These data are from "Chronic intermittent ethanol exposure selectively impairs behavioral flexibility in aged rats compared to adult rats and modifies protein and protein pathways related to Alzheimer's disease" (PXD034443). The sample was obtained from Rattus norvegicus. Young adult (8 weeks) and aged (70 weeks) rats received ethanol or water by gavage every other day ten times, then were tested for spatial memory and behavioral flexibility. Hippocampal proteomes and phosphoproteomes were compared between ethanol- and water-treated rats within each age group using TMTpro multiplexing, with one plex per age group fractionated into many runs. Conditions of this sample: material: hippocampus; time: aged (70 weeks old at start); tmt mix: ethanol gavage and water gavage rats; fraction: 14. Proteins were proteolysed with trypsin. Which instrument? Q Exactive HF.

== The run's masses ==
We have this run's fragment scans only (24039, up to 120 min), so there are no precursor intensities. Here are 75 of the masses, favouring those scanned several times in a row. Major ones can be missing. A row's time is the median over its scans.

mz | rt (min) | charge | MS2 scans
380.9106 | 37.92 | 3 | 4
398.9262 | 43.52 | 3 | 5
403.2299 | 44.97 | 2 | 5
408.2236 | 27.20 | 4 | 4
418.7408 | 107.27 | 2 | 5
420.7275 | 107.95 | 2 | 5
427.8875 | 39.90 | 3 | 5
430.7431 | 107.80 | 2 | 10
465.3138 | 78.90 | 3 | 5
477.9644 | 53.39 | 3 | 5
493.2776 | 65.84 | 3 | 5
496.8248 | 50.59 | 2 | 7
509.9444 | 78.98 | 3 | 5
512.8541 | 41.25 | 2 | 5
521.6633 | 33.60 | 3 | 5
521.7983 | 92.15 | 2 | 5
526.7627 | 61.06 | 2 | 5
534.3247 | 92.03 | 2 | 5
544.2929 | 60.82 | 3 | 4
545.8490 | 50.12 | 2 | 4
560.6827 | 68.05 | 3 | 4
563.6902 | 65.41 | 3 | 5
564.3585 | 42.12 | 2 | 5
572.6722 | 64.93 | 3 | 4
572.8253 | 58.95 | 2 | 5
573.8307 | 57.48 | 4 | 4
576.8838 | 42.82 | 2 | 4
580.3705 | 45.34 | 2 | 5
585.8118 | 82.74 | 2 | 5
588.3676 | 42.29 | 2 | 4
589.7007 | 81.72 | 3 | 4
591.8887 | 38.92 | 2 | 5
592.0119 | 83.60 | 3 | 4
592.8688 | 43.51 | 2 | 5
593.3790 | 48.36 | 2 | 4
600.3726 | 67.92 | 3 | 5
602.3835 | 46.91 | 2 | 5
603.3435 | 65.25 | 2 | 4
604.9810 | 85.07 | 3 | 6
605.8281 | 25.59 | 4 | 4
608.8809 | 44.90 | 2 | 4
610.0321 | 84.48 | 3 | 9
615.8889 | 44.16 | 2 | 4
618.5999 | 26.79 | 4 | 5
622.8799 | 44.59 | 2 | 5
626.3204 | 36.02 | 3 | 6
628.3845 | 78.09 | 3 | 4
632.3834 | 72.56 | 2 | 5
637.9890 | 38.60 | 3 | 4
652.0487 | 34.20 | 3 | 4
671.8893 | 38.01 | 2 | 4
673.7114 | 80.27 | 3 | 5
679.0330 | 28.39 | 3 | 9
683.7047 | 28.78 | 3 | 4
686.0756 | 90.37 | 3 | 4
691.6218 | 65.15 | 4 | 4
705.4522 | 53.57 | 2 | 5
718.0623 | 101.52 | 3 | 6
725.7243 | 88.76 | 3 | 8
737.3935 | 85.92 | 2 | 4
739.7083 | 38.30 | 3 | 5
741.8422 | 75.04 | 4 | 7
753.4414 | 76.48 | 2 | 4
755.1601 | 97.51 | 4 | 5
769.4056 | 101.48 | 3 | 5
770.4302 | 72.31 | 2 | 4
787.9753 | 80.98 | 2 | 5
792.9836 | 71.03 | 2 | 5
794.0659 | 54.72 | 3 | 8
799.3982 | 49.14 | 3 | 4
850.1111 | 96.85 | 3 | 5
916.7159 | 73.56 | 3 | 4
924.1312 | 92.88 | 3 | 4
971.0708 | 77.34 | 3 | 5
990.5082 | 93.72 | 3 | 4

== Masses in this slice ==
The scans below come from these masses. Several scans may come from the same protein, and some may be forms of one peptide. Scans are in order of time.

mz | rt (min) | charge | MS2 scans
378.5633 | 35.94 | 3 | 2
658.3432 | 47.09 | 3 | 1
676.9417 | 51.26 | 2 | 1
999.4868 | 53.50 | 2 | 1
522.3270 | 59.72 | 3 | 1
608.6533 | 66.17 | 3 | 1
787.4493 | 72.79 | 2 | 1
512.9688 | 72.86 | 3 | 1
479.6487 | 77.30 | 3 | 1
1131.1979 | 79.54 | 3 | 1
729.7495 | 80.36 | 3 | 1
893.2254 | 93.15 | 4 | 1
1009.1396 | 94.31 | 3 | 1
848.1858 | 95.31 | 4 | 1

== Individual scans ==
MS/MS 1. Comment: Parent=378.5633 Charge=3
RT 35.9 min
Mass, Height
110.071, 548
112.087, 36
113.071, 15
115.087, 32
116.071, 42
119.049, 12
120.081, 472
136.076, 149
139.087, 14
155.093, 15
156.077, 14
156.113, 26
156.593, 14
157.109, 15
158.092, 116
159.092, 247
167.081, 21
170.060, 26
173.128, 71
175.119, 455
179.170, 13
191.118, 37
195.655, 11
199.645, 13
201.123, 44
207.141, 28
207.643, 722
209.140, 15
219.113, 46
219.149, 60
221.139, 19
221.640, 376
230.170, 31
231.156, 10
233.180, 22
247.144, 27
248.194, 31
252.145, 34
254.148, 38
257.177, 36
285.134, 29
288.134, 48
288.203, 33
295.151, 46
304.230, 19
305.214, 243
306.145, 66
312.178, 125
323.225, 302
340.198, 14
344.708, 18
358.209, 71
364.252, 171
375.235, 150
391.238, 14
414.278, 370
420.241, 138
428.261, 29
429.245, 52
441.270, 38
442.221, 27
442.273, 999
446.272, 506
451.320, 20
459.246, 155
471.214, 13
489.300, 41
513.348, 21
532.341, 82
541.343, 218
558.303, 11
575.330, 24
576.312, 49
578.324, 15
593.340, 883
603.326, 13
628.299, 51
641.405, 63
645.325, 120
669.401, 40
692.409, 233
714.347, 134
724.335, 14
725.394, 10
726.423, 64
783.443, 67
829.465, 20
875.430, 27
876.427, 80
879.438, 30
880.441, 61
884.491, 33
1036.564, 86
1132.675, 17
Peak identities: {"y1": 175.119, "y2": 288.203, "y3": 375.235, "y4": 446.272, "y5": 593.340, "y6": 692.409, "b1": 442.273, "b1 2+": 221.640, "b2": 541.343, "b3 2+": 344.708, "y1-H2O": 157.109, "y1-NH3": 158.092, "y3-NH3": 358.209, "y4-H2O": 428.261, "y4-NH3": 429.245, "y5-H2O": 575.330, "y5-NH3": 576.312, "a1": 414.278, "a2": 513.348, "internal SL-CO": 173.128, "internal FA-CO": 191.118, "internal SL": 201.123, "internal FA": 219.113, "internal VF-CO": 219.149, "internal VF": 247.144, "internal FAS-H2O": 288.134, "internal FAS": 306.145, "imm. H": 110.071, "imm. R-NH3": 112.087, "imm. F": 120.081, "cleaved tag": 305.214}
ID: (tmtpro)-HVFASLR
Probability: 99%
Not ruled out: nothing close
From: Dedicator of cytokinesis 10 (Dock10, A0ABK0KZN9)

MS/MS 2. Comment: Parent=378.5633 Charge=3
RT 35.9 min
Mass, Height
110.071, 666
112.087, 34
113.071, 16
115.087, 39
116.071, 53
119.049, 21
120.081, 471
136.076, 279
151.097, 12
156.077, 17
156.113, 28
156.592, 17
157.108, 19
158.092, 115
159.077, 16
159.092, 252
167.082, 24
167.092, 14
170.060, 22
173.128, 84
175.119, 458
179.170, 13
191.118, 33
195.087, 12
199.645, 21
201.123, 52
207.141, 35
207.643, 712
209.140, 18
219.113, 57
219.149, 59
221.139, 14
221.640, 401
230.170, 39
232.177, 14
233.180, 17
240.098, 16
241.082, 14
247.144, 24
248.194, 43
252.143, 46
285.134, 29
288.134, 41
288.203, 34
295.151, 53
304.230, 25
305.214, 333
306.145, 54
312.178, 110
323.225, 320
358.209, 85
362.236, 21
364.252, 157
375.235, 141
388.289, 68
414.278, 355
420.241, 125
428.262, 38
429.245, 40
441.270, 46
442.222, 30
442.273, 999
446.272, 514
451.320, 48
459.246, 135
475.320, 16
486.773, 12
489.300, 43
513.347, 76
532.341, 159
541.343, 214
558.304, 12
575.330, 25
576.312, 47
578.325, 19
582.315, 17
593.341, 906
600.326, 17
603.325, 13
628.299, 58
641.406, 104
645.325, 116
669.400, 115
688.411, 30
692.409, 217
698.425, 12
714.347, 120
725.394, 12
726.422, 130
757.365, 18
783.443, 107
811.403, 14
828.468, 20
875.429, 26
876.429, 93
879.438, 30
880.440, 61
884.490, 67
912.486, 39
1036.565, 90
The same precursor as scan 1 and at about the same time. Recurring here: scan 1's b1 2+, b2, y1, y2, y3, y4, y5 and y6.
Peak identities: {"y1": 175.119, "y2": 288.203, "y3": 375.235, "y4": 446.272, "y5": 593.341, "y6": 692.409, "b1": 442.273, "b1 2+": 221.640, "b2": 541.343, "b3": 688.411, "y1-H2O": 157.108, "y1-NH3": 158.092, "y3-NH3": 358.209, "y4-H2O": 428.262, "y4-NH3": 429.245, "y5-H2O": 575.330, "y5-NH3": 576.312, "b5-H2O": 828.468, "a1": 414.278, "a2": 513.347, "internal AS": 159.077, "internal SL-CO": 173.128, "internal FA-CO": 191.118, "internal SL": 201.123, "internal FA": 219.113, "internal VF-CO": 219.149, "internal VF": 247.144, "internal FAS-H2O": 288.134, "internal FAS": 306.145, "imm. H": 110.071, "imm. R-NH3": 112.087, "imm. F": 120.081, "cleaved tag": 305.214}
ID: (tmtpro)-HVFASLR
Probability: 99%
Not ruled out: nothing close
From: Dedicator of cytokinesis 10 (Dock10, A0ABK0KZN9)

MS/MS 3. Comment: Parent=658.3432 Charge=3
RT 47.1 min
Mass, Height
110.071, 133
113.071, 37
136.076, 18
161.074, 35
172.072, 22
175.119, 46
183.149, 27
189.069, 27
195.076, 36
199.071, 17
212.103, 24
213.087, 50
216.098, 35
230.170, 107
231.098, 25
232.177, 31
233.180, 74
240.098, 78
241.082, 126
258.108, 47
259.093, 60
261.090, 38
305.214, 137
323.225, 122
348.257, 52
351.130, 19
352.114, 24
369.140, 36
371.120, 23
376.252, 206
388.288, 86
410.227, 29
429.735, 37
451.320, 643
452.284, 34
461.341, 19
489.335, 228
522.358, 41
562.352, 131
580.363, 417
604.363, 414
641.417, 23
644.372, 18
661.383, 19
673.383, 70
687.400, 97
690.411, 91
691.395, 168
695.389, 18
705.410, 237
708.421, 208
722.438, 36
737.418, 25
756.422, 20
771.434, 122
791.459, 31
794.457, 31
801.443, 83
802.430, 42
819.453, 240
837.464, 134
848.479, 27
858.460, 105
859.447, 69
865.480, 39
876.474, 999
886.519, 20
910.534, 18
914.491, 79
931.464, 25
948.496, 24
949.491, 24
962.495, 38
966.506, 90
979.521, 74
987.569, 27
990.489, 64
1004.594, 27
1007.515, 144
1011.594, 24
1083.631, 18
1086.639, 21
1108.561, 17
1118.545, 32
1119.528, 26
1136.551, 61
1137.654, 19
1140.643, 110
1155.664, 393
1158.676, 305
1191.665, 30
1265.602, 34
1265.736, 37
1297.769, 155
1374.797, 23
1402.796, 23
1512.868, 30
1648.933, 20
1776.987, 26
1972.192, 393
Peak identities: {"y1": 451.320, "y2": 580.363, "y3": 708.421, "y4": 837.464, "y5": 966.506, "b1": 376.252, "b2": 489.335, "b3": 604.363, "b4": 705.410, "b5": 819.453, "b6": 876.474, "b7": 1007.515, "b8": 1136.551, "b9": 1265.602, "y2-H2O": 562.352, "y3-H2O": 690.411, "y3-NH3": 691.395, "y4-H2O 2+": 410.227, "y5-H2O": 948.496, "b4-H2O": 687.400, "b5-H2O": 801.443, "b5-NH3": 802.430, "b6-H2O": 858.460, "b6-NH3": 859.447, "b7-NH3": 990.489, "b8-H2O": 1118.545, "b8-NH3": 1119.528, "a1": 348.257, "a2": 461.341, "a5": 791.459, "a6": 848.479, "a7": 979.521, "a8": 1108.561, "internal GM-CO": 161.074, "internal NG": 172.072, "internal GM": 189.069, "internal TN": 216.098, "internal EE-CO": 231.098, "internal EQ-H2O": 240.098, "internal EE-H2O": 241.082, "internal EQ": 258.108, "internal EE": 259.093, "internal ME": 261.090, "cleaved tag": 305.214, "y5-H2O 13C": 949.491}
ID: (tmtpro)-AIDTNGMEEQEK(tmtpro)
Probability: 99%
Not ruled out: nothing close
From: EFR3 homolog A (Efr3a, A0ABK0LXL3)

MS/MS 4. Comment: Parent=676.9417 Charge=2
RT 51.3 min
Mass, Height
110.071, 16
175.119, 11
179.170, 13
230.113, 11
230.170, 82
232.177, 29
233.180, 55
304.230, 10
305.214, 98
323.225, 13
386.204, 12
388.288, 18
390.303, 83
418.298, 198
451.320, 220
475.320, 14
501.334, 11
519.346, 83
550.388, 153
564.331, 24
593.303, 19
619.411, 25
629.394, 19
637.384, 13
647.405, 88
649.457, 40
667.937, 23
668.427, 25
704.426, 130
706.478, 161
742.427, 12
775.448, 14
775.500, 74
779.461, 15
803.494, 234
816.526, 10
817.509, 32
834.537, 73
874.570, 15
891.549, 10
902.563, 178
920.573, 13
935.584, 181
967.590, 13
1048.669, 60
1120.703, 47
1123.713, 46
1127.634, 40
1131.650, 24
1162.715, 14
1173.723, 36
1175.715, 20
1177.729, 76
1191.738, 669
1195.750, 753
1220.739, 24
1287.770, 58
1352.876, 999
Peak identities: {"y1": 451.320, "y2": 550.388, "y3": 649.457, "y4": 706.478, "y5": 834.537, "y6": 935.584, "b1": 418.298, "b2": 519.346, "b3": 647.405, "b4": 704.426, "b5": 803.494, "b6": 902.563, "y5-NH3": 817.509, "b2-H2O": 501.334, "b3-H2O": 629.394, "a1": 390.303, "a3": 619.411, "a5": 775.500, "a6": 874.570, "parent-H2O 2+": 667.937, "parent-NH3 2+": 668.427, "parent": 1352.876, "internal TQGV": 386.204, "cleaved tag": 305.214}
ID: (tmtpro)-LTQGVVK(tmtpro)
Probability: 99%
Not ruled out: nothing close
From: NEDD8-activating enzyme E1 catalytic subunit (Uba3, Q99MI7)

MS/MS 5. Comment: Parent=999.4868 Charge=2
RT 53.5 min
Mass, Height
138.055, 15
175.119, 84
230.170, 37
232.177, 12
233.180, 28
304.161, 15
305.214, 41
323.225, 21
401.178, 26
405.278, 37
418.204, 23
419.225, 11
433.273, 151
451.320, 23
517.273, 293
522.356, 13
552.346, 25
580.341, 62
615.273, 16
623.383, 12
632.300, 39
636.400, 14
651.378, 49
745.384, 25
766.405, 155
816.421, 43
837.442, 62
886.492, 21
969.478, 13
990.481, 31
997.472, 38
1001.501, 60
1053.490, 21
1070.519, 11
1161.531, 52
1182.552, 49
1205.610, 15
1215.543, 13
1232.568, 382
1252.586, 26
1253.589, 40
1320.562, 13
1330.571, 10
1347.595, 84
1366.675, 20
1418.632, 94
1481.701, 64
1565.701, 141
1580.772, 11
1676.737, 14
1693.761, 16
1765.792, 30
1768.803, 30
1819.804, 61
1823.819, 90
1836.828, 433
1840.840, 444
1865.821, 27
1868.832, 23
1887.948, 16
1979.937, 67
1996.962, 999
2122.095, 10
Peak identities: {"y1": 175.119, "y2": 304.161, "y3": 418.204, "y4": 517.273, "y5": 632.300, "y6": 745.384, "y7": 816.421, "y9": 1001.501, "y10": 1161.531, "y11": 1232.568, "y12": 1347.595, "y13": 1418.632, "y14": 1565.701, "b1": 433.273, "b2": 580.341, "b3": 651.378, "b4": 766.405, "b5": 837.442, "b6": 997.472, "b8": 1182.552, "b9": 1253.589, "b10": 1366.675, "b11": 1481.701, "b12": 1580.772, "y3-NH3": 401.178, "y5-NH3": 615.273, "y11-NH3": 1215.543, "y12-NH3": 1330.571, "a1": 405.278, "a2": 552.346, "a3": 623.383, "a6": 969.478, "parent-H2O 2+": 990.481, "cleaved tag": 305.214}
ID: (tmtpro)-QFADAC(cam)GQALDVNER
Probability: 99%
Not ruled out: nothing close
From: Dedicator of cytokinesis 10 (Dock10, A0ABK0KZN9)

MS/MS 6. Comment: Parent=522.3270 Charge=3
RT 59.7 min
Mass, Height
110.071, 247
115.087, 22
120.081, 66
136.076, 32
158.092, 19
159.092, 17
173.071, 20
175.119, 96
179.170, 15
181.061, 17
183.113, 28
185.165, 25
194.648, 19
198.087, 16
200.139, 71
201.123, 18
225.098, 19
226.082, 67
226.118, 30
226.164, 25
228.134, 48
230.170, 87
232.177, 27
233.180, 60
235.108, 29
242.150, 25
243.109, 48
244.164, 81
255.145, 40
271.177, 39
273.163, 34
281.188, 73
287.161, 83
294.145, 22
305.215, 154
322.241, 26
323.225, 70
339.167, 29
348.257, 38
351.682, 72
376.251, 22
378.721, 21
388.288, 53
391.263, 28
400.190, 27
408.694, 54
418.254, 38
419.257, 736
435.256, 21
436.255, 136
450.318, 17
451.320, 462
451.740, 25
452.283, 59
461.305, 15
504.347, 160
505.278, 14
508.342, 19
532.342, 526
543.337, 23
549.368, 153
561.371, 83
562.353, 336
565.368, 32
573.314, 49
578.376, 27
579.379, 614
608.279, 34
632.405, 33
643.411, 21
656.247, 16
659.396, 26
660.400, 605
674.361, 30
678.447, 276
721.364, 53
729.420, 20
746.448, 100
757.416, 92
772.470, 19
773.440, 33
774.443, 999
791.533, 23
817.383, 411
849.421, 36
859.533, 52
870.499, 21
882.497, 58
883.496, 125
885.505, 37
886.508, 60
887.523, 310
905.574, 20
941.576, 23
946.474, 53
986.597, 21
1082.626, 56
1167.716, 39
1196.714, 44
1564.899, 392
Peak identities: {"y1": 451.320, "y1 2+": 226.164, "y2": 579.379, "y3": 678.447, "y4": 791.533, "y5": 905.574, "b1": 419.257, "b2": 532.342, "b3": 660.400, "b4": 774.443, "b5": 887.523, "b6": 986.597, "y2-H2O": 561.371, "y2-NH3": 562.353, "b4-NH3": 757.416, "b5-NH3": 870.499, "a1": 391.263, "a2": 504.347, "a3": 632.405, "a4": 746.448, "a5": 859.533, "internal NL-CO": 200.139, "internal NL": 228.134, "internal IQ": 242.150, "internal QN": 243.109, "cleaved tag": 305.215}
ID: (tmtpro)-NIQNLVQK(tmtpro)
Probability: 99%
Not ruled out: nothing close
From: Cytosolic iron-sulfur assembly component 3 (Ciao3, Q5BK18)

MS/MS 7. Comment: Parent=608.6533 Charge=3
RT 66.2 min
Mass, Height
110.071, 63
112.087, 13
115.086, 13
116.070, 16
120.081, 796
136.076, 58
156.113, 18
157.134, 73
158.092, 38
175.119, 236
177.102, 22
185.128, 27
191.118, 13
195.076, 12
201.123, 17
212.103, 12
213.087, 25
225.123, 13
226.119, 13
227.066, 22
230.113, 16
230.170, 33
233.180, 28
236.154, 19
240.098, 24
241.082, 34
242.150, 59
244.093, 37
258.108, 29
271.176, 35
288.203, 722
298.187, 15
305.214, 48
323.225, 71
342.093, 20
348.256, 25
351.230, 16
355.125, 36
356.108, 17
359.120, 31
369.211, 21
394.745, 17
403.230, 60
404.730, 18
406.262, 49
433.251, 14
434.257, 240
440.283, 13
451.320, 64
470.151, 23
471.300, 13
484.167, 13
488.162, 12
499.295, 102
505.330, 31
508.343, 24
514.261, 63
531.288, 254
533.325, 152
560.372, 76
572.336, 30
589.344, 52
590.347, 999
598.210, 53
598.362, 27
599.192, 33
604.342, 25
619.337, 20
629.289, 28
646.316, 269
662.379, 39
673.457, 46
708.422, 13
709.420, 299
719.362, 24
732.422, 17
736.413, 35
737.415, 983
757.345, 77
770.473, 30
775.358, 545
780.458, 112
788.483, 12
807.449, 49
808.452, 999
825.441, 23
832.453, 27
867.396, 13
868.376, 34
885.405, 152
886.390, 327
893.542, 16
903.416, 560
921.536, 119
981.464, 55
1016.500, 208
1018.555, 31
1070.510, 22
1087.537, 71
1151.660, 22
Peak identities: {"y1": 175.119, "y2": 288.203, "y3": 403.230, "y4": 531.288, "y5": 646.316, "y6": 775.358, "y7": 903.416, "y8": 1016.500, "y9": 1087.537, "b1": 434.257, "b2": 533.325, "b3": 590.347, "b4": 737.415, "b5": 808.452, "b6": 921.536, "y1-NH3": 158.092, "y2-NH3": 271.176, "y4-NH3": 514.261, "y5-NH3": 629.289, "y6-H2O": 757.345, "y7-H2O": 885.405, "y7-NH3": 886.390, "y9-NH3": 1070.510, "b3-H2O": 572.336, "a1": 406.262, "a2": 505.330, "a4": 709.420, "a5": 780.458, "a6": 893.542, "internal AL-CO": 157.134, "internal AL": 185.128, "internal QE-CO": 230.113, "internal QE-H2O": 240.098, "internal LQ": 242.150, "internal DQ": 244.093, "internal QE": 258.108, "internal DQD": 359.120, "internal EDQD": 488.162, "imm. R-NH3": 112.087, "imm. F": 120.081, "cleaved tag": 305.214}
ID: (tmtpro)-EVGFALQEDQDIR
Probability: 99%
Not ruled out: nothing close
From: Dedicator of cytokinesis 10 (Dock10, A0ABK0KZN9)

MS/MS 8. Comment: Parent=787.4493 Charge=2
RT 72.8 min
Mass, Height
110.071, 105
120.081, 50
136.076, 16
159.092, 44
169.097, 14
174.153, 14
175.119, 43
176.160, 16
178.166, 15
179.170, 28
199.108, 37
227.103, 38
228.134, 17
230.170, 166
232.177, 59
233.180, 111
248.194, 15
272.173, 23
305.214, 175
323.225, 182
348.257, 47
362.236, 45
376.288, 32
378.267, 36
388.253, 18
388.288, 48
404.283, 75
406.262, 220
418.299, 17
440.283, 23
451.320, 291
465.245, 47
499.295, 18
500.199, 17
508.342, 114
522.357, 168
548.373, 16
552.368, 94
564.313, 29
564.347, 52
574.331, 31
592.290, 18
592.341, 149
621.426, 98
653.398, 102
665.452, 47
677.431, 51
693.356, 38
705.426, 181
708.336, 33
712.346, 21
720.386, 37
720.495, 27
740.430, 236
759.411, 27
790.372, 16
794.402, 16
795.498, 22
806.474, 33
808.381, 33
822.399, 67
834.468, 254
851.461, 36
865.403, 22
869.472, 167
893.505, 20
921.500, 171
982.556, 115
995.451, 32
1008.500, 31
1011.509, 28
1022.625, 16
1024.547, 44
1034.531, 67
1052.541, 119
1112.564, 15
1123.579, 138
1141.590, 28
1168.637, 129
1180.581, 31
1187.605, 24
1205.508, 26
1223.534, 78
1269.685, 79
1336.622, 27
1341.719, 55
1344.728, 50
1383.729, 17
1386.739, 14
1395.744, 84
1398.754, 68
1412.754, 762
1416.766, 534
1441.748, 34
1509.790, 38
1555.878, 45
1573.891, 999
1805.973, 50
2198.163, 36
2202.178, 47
Peak identities: {"y1": 451.320, "y2": 522.357, "y3": 653.398, "y4": 740.430, "y5": 869.472, "y6": 982.556, "y7": 1168.637, "b1": 406.262, "b2": 592.341, "b3": 705.426, "b4": 834.468, "b5": 921.500, "b6": 1052.541, "b7": 1123.579, "y5-H2O": 851.461, "b2-H2O": 574.331, "b6-H2O": 1034.531, "a1": 378.267, "a2": 564.347, "a3": 677.431, "a4": 806.474, "a5": 893.505, "a6": 1024.547, "parent": 1573.891, "imm. W": 159.092, "cleaved tag": 305.214}
ID: (tmtpro)-TWLESMAK(tmtpro)
Probability: 99%
Not ruled out: nothing close
From: Dedicator of cytokinesis 10 (Dock10, A0ABK0KZN9)

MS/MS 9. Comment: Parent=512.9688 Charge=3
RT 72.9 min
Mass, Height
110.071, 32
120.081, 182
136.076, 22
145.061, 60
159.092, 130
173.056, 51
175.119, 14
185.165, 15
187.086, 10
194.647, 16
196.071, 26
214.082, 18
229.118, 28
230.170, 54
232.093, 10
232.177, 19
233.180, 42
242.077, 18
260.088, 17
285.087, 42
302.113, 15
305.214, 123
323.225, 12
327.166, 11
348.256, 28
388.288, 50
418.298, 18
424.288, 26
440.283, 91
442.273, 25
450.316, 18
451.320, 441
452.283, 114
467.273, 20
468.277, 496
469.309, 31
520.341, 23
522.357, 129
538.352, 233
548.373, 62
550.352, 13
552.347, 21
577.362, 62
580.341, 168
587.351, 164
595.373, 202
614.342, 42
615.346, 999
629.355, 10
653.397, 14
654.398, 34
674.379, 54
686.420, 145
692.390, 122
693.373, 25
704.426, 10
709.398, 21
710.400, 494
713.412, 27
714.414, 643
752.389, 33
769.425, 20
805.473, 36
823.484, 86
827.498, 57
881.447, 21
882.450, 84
Peak identities: {"y1": 451.320, "y2": 538.352, "y3": 595.373, "y4": 710.400, "y5": 823.484, "b1": 468.277, "b2": 615.346, "b3": 714.414, "b4": 827.498, "y2-H2O": 520.341, "y3-H2O": 577.362, "y4-H2O": 692.390, "y4-NH3": 693.373, "y5-H2O": 805.473, "a1": 440.283, "a2": 587.351, "a3": 686.420, "internal GS": 145.061, "internal N(deam)G": 173.056, "internal LN(deam)": 229.118, "internal N(deam)GS-H2O": 242.077, "internal N(deam)GS": 260.088, "imm. F": 120.081, "imm. Y": 136.076, "cleaved tag": 305.214}
ID: (tmtpro)-YFVLN(deam)GSK(tmtpro)
Probability: 99%
Not ruled out: nothing close
From: Complex I assembly factor ACAD9, mitochondrial (Acad9, B1WC61)

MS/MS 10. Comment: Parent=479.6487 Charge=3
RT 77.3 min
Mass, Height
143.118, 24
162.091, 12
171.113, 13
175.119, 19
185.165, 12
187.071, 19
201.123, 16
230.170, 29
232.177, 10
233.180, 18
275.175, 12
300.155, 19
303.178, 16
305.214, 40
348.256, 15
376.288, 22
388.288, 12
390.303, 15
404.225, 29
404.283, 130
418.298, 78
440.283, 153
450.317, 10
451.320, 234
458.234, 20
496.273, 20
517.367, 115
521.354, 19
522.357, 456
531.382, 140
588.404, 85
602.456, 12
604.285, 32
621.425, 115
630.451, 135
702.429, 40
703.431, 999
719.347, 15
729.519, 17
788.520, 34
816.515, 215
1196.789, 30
Peak identities: {"y1": 451.320, "y2": 522.357, "y3": 621.425, "b1": 404.283, "b2": 517.367, "b3": 588.404, "b4": 703.431, "b5": 816.515, "a1": 376.288, "a5": 788.520, "internal VA-CO": 143.118, "internal VA": 171.113, "internal AD": 187.071, "internal LAD": 300.155, "cleaved tag": 305.214}
ID: (tmtpro)-VLADIVAK(tmtpro)
Probability: 99%
Not ruled out: nothing close
From: Dedicator of cytokinesis 10 (Dock10, A0ABK0KZN9)

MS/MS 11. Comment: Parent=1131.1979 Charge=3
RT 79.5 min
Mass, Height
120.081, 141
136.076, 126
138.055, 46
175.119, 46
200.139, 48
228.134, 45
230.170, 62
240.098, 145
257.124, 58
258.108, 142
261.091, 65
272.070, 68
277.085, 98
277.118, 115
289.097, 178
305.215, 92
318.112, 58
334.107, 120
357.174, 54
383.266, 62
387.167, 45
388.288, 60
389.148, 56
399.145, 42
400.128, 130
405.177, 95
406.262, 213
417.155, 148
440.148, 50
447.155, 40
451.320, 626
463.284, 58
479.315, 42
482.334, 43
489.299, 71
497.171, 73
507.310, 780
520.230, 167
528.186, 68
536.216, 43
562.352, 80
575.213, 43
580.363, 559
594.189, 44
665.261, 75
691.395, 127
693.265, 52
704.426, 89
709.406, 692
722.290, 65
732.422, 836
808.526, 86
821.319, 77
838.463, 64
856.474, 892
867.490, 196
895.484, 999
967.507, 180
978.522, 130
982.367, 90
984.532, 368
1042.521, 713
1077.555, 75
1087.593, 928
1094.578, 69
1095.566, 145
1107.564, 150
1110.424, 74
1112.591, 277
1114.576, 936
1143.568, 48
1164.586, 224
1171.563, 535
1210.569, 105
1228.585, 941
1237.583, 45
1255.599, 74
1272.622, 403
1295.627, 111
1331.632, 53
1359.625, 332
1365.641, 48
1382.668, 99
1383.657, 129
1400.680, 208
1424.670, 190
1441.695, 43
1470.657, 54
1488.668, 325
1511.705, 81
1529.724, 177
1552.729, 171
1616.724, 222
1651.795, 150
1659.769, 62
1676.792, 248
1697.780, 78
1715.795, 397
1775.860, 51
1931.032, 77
Peak identities: {"y1": 451.320, "y2": 580.363, "y3": 709.406, "y4": 856.474, "y5": 984.532, "y6": 1112.591, "y7": 1272.622, "y8": 1400.680, "y9": 1529.724, "y10": 1676.792, "y11": 1775.860, "b1": 406.262, "b2": 507.310, "b4": 732.422, "b5": 895.484, "b6": 1042.521, "b7": 1171.563, "b8": 1228.585, "b9": 1359.625, "b10": 1488.668, "b11": 1616.724, "b12": 1715.795, "y2-H2O": 562.352, "y3-H2O": 691.395, "y4-H2O": 838.463, "y5-NH3": 967.507, "y6-H2O": 1094.578, "y6-NH3": 1095.566, "y7-NH3": 1255.599, "y8-H2O": 1382.668, "y8-NH3": 1383.657, "y9-H2O": 1511.705, "y10-NH3": 1659.769, "b2-H2O": 489.299, "b6-CH4SO": 978.522, "b7-CH4SO": 1107.564, "b8-CH4SO": 1164.586, "b8-H2O": 1210.569, "b9-CH4SO": 1295.627, "b10-CH4SO": 1424.670, "b10-H2O": 1470.657, "b11-CH4SO": 1552.729, "b12-CH4SO": 1651.795, "b12-H2O": 1697.780, "a2": 479.315, "a4": 704.426, "a5": 867.490, "a7": 1143.568, "a9": 1331.632, "internal QV-CO": 200.139, "internal QV": 228.134, "internal EQ-H2O": 240.098, "internal QQ": 257.124, "internal EQ": 258.108, "internal ME": 261.091, "internal M(ox)E": 277.085, "internal FE": 277.118, "internal QC(cam)": 289.097, "internal EGM": 318.112, "internal M(ox)EG": 334.107, "internal EQV": 357.174, "internal FEQ-H2O": 387.167, "internal MEQ": 389.148, "internal FEQ": 405.177, "internal QC(cam)Q": 417.155, "internal YM(ox)E": 440.148, "internal EGME": 447.155, "internal YM(ox)EG": 497.171, "internal PQYM(ox)": 536.216, "internal PQYM(ox)E": 665.261, "imm. F": 120.081, "imm. Y": 136.076, "cleaved tag": 305.215}
ID: (tmtpro)-TTPQYM(ox)EGMEQVFEQC(cam)QQFEEK(tmtpro)
Probability: 99%
Not ruled out: nothing close
From: Protein kinase C and casein kinase substrate in neurons protein 1 (Pacsin1, Q9Z0W5)

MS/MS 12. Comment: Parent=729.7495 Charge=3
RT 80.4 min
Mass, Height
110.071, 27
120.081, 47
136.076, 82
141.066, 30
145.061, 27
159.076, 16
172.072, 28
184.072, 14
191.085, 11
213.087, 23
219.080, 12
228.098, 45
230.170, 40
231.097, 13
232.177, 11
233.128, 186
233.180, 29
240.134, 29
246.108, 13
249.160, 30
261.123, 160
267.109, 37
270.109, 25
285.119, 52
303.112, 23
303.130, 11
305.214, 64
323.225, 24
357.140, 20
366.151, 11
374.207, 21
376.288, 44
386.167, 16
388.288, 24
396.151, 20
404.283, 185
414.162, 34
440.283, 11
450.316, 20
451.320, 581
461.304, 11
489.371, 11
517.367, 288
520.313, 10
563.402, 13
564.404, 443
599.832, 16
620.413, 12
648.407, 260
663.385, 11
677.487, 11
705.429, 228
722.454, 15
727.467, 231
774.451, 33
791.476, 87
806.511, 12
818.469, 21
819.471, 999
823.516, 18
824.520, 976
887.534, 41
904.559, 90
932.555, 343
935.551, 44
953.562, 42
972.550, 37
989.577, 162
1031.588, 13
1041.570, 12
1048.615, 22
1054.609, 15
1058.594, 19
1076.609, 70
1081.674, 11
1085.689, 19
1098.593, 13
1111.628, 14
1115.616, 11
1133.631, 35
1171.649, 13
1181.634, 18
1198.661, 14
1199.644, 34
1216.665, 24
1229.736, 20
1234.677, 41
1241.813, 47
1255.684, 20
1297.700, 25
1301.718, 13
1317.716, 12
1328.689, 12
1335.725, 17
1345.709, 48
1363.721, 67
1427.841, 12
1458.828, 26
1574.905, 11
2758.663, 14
Peak identities: {"y1": 451.320, "y2": 564.404, "y3": 727.467, "y4": 824.520, "y5": 953.562, "y6": 1054.609, "y7": 1111.628, "y8": 1198.661, "y8 2+": 599.832, "y9": 1255.684, "b1": 404.283, "b2": 517.367, "b3": 648.407, "b4": 705.429, "b5": 819.471, "b6": 932.555, "b7": 989.577, "b8": 1076.609, "b9": 1133.631, "b10": 1234.677, "b11": 1363.721, "y4-H2O": 806.511, "y5-H2O": 935.551, "y8-NH3": 1181.634, "b7-NH3": 972.550, "b8-H2O": 1058.594, "b9-H2O": 1115.616, "b10-H2O": 1216.665, "b11-H2O": 1345.709, "a1": 376.288, "a2": 489.371, "a3": 620.413, "a5": 791.476, "a6": 904.559, "a8": 1048.615, "a11": 1335.725, "internal GT-H2O": 141.066, "internal GS": 145.061, "internal GT": 159.076, "internal GN": 172.072, "internal TE-H2O": 213.087, "internal SGT-H2O": 228.098, "internal TE": 231.097, "internal PY-CO": 233.128, "internal SGT": 246.108, "internal PY": 261.123, "internal MGN": 303.112, "internal GSGT": 303.130, "internal PYI": 374.207, "imm. Y": 136.076, "cleaved tag": 305.214}
ID: (tmtpro)-VLMGNIGSGTEPYIK(tmtpro)
Probability: 99%
Not ruled out: nothing close
From: Dedicator of cytokinesis 10 (Dock10, A0ABK0KZN9)

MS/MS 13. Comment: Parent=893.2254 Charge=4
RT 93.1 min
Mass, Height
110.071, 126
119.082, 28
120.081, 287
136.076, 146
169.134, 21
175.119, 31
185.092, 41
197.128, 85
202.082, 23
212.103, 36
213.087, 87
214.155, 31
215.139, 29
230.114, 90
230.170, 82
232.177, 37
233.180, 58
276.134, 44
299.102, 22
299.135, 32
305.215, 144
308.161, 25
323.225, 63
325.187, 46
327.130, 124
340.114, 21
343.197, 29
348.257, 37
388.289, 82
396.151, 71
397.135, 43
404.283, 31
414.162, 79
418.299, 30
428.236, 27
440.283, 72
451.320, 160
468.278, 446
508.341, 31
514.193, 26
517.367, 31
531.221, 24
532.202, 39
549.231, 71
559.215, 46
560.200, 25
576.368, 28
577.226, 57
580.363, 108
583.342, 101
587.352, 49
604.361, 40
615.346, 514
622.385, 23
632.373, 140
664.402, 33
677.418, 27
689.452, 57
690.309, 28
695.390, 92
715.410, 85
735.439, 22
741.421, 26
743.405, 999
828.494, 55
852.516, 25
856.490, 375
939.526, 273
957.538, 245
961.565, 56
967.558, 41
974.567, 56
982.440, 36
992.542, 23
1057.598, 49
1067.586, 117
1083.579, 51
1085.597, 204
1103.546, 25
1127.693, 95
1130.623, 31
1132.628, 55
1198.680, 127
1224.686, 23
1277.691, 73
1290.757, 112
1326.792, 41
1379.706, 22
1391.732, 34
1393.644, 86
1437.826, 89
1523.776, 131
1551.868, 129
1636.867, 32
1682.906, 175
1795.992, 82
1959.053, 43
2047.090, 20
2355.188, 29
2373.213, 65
Peak identities: {"y1": 451.320, "y2": 580.363, "y3": 695.390, "y4": 1127.693, "y5": 1290.757, "y6": 1437.826, "y7": 1551.868, "y8": 1682.906, "y9": 1795.992, "y10": 1959.053, "b1": 468.278, "b2": 615.346, "b3": 743.405, "b4": 856.490, "b5": 957.538, "b6": 1085.597, "b7": 1198.680, "y14-NH3": 2355.188, "b5-H2O": 939.526, "b6-H2O": 1067.586, "a1": 440.283, "a2": 587.352, "a3": 715.410, "a4": 828.494, "a6": 1057.598, "internal PD-CO": 185.092, "internal LT-H2O": 197.128, "internal NS": 202.082, "internal TQ-H2O": 212.103, "internal PD": 213.087, "internal LT": 215.139, "internal TQ": 230.114, "internal FQ": 276.134, "internal QLT-H2O": 325.187, "internal PDN": 327.130, "internal QLT": 343.197, "internal PDNS": 414.162, "internal PDNSY": 577.226, "internal PDNSYI": 690.309, "imm. F": 120.081, "imm. Y": 136.076, "cleaved tag": 305.215}
ID: (tmtpro)-YFQLTQLPDNSYIMNFYK(tmtpro)DEK(tmtpro)
Probability: 99%
Not ruled out: nothing close
From: Dedicator of cytokinesis 10 (Dock10, A0ABK0KZN9)

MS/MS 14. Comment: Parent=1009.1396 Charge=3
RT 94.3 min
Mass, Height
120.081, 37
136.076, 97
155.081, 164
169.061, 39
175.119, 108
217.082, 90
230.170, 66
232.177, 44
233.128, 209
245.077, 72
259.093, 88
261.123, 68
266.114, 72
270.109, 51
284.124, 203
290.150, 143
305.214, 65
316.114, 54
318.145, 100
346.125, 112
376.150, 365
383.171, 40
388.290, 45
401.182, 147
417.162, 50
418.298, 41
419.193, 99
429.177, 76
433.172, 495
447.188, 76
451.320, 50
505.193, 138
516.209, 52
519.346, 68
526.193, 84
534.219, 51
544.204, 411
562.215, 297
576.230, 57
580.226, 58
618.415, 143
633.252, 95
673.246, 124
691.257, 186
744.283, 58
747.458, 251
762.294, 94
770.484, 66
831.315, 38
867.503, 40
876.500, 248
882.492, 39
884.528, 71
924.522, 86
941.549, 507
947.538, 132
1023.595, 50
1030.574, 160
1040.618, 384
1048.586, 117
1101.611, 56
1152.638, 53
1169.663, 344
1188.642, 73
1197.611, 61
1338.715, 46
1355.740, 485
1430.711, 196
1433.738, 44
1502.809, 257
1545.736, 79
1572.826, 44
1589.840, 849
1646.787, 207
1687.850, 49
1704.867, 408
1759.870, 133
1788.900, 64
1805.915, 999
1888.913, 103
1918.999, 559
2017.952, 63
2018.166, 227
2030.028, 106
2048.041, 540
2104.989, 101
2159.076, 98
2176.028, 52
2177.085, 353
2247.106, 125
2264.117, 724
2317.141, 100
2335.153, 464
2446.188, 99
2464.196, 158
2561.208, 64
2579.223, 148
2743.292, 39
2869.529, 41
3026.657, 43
Peak identities: {"y1": 175.119, "y3": 770.484, "y4": 884.528, "y5": 941.549, "y6": 1040.618, "y7": 1169.663, "y8": 1355.740, "y9": 1502.809, "y10": 1589.840, "y11": 1704.867, "y12": 1805.915, "y13": 1918.999, "y14": 2048.041, "y15": 2177.085, "y16": 2264.117, "y17": 2335.153, "y18": 2464.196, "y19": 2579.223, "b3": 284.124, "b4": 447.188, "b5": 562.215, "b6": 691.257, "b7": 762.294, "y4-NH3": 867.503, "y5-NH3": 924.522, "y6-NH3": 1023.595, "y7-NH3": 1152.638, "y8-NH3": 1338.715, "y10-NH3": 1572.826, "y11-NH3": 1687.850, "y12-NH3": 1788.900, "y14-H2O": 2030.028, "y15-H2O": 2159.076, "y16-NH3": 2247.106, "y17-H2O": 2317.141, "y18-H2O": 2446.188, "y19-H2O": 2561.208, "b2-H2O": 169.061, "b3-H2O": 266.114, "b4-H2O": 429.177, "b5-H2O": 544.204, "b6-H2O": 673.246, "b7-H2O": 744.283, "b8-H2O": 831.315, "a4": 419.193, "a5": 534.219, "internal GP": 155.081, "internal SE": 217.082, "internal PY-CO": 233.128, "internal DE": 245.077, "internal EE": 259.093, "internal PY": 261.123, "internal DEA": 316.114, "internal GPY": 318.145, "internal SEE": 346.125, "internal PYD": 376.150, "internal EASE": 417.162, "internal GPYD": 433.172, "internal PYDE": 505.193, "internal PYDEA": 576.230, "imm. F": 120.081, "imm. Y": 136.076, "cleaved tag": 305.214}
ID: (ac)-SGPYDEASEEITDSFWEVGNYK(tmtpro)R
Probability: 99%
Not ruled out: nothing close
From: Protein kinase C and casein kinase substrate in neurons protein 1 (Pacsin1, Q9Z0W5)

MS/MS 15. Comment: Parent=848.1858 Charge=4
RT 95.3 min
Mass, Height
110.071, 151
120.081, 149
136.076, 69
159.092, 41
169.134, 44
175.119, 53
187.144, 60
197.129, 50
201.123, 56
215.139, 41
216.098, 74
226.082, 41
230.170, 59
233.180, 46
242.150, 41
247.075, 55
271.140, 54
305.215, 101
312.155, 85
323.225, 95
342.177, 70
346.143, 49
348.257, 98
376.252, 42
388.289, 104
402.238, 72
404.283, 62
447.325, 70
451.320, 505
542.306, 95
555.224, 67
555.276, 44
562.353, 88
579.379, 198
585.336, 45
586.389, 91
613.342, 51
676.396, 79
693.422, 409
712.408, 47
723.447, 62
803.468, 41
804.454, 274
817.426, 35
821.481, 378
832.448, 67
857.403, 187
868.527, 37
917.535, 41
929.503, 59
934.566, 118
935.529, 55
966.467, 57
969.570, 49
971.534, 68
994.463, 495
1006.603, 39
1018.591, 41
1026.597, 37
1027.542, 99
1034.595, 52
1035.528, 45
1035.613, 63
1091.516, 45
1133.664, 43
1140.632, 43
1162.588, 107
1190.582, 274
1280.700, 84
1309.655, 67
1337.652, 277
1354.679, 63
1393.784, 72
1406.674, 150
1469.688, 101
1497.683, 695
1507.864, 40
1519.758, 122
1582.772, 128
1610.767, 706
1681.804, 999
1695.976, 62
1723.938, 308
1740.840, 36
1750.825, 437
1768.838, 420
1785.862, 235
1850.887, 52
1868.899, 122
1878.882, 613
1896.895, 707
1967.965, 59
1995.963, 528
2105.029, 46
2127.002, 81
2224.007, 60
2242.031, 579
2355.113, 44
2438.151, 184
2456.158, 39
Peak identities: {"y1": 451.320, "y2": 579.379, "y3": 693.422, "y4": 821.481, "y5": 934.566, "y6": 1035.613, "b4": 857.403, "b5": 994.463, "b6": 1091.516, "b7": 1190.582, "b8": 1337.652, "b9": 1497.683, "b10": 1610.767, "b11": 1681.804, "b12": 1768.838, "b13": 1896.895, "b14": 1995.963, "b15": 2127.002, "b16": 2242.031, "b17": 2355.113, "b18": 2456.158, "y2-NH3": 562.353, "y3-NH3": 676.396, "y4-H2O": 803.468, "y4-NH3": 804.454, "y5-NH3": 917.535, "y6-NH3": 1018.591, "b12-H2O": 1750.825, "b13-H2O": 1878.882, "b16-H2O": 2224.007, "b18-H2O": 2438.151, "a5": 966.467, "a7": 1162.588, "a8": 1309.655, "a9": 1469.688, "a10": 1582.772, "a12": 1740.840, "a13": 1868.899, "a14": 1967.965, "internal PV-CO": 169.134, "internal LT-CO": 187.144, "internal PV": 197.129, "internal LT": 215.139, "internal SQ": 216.098, "internal IQ": 242.150, "internal MD": 247.075, "internal VMD": 346.143, "imm. H": 110.071, "imm. F": 120.081, "imm. Y": 136.076, "cleaved tag": 305.215}
ID: (tmtpro)-EMYEHPVFC(cam)LASQVMDLTIQNQK(tmtpro)
Probability: 99%
Not ruled out: nothing close
From: Calcium dependent secretion activator (Cadps, A0A8I6B2G7)

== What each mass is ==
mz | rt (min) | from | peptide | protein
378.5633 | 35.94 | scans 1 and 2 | (tmtpro)-HVFASLR | Dock10
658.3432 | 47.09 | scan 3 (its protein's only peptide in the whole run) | (tmtpro)-AIDTNGMEEQEK(tmtpro) | Efr3a (rests on one peptide)
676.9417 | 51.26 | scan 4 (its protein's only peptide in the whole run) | (tmtpro)-LTQGVVK(tmtpro) | Uba3 (rests on one peptide)
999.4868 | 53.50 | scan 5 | (tmtpro)-QFADAC(cam)GQALDVNER | Dock10
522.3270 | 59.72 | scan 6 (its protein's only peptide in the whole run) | (tmtpro)-NIQNLVQK(tmtpro) | Ciao3 (rests on one peptide)
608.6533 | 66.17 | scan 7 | (tmtpro)-EVGFALQEDQDIR | Dock10
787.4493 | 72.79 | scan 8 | (tmtpro)-TWLESMAK(tmtpro) | Dock10
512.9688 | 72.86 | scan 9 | (tmtpro)-YFVLN(deam)GSK(tmtpro) | Acad9
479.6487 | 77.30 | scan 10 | (tmtpro)-VLADIVAK(tmtpro) | Dock10
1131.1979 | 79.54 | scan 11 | (tmtpro)-TTPQYM(ox)EGMEQVFEQC(cam)QQFEEK(tmtpro) | Pacsin1
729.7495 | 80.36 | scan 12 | (tmtpro)-VLMGNIGSGTEPYIK(tmtpro) | Dock10
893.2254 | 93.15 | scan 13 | (tmtpro)-YFQLTQLPDNSYIMNFYK(tmtpro)DEK(tmtpro) | Dock10
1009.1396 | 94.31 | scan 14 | (ac)-SGPYDEASEEITDSFWEVGNYK(tmtpro)R | Pacsin1
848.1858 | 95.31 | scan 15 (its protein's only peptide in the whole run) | (tmtpro)-EMYEHPVFC(cam)LASQVMDLTIQNQK(tmtpro) | Cadps (rests on one peptide)

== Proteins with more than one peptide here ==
- Scans 1, 2, 5, 7, 8, 10, 12 and 13: 7 peptides of Dedicator of cytokinesis 10 (Dock10, A0ABK0KZN9). These scans cover residues 223-243, 527-541, 941-948, 1173-1185, 1550-1556, 1714-1721 and 2118-2132 of its 2209 residues.
- Scans 11 and 14: 2 peptides of Protein kinase C and casein kinase substrate in neurons protein 1 (Pacsin1, Q9Z0W5). These scans cover residues 2-24 and 216-237 of its 441 residues.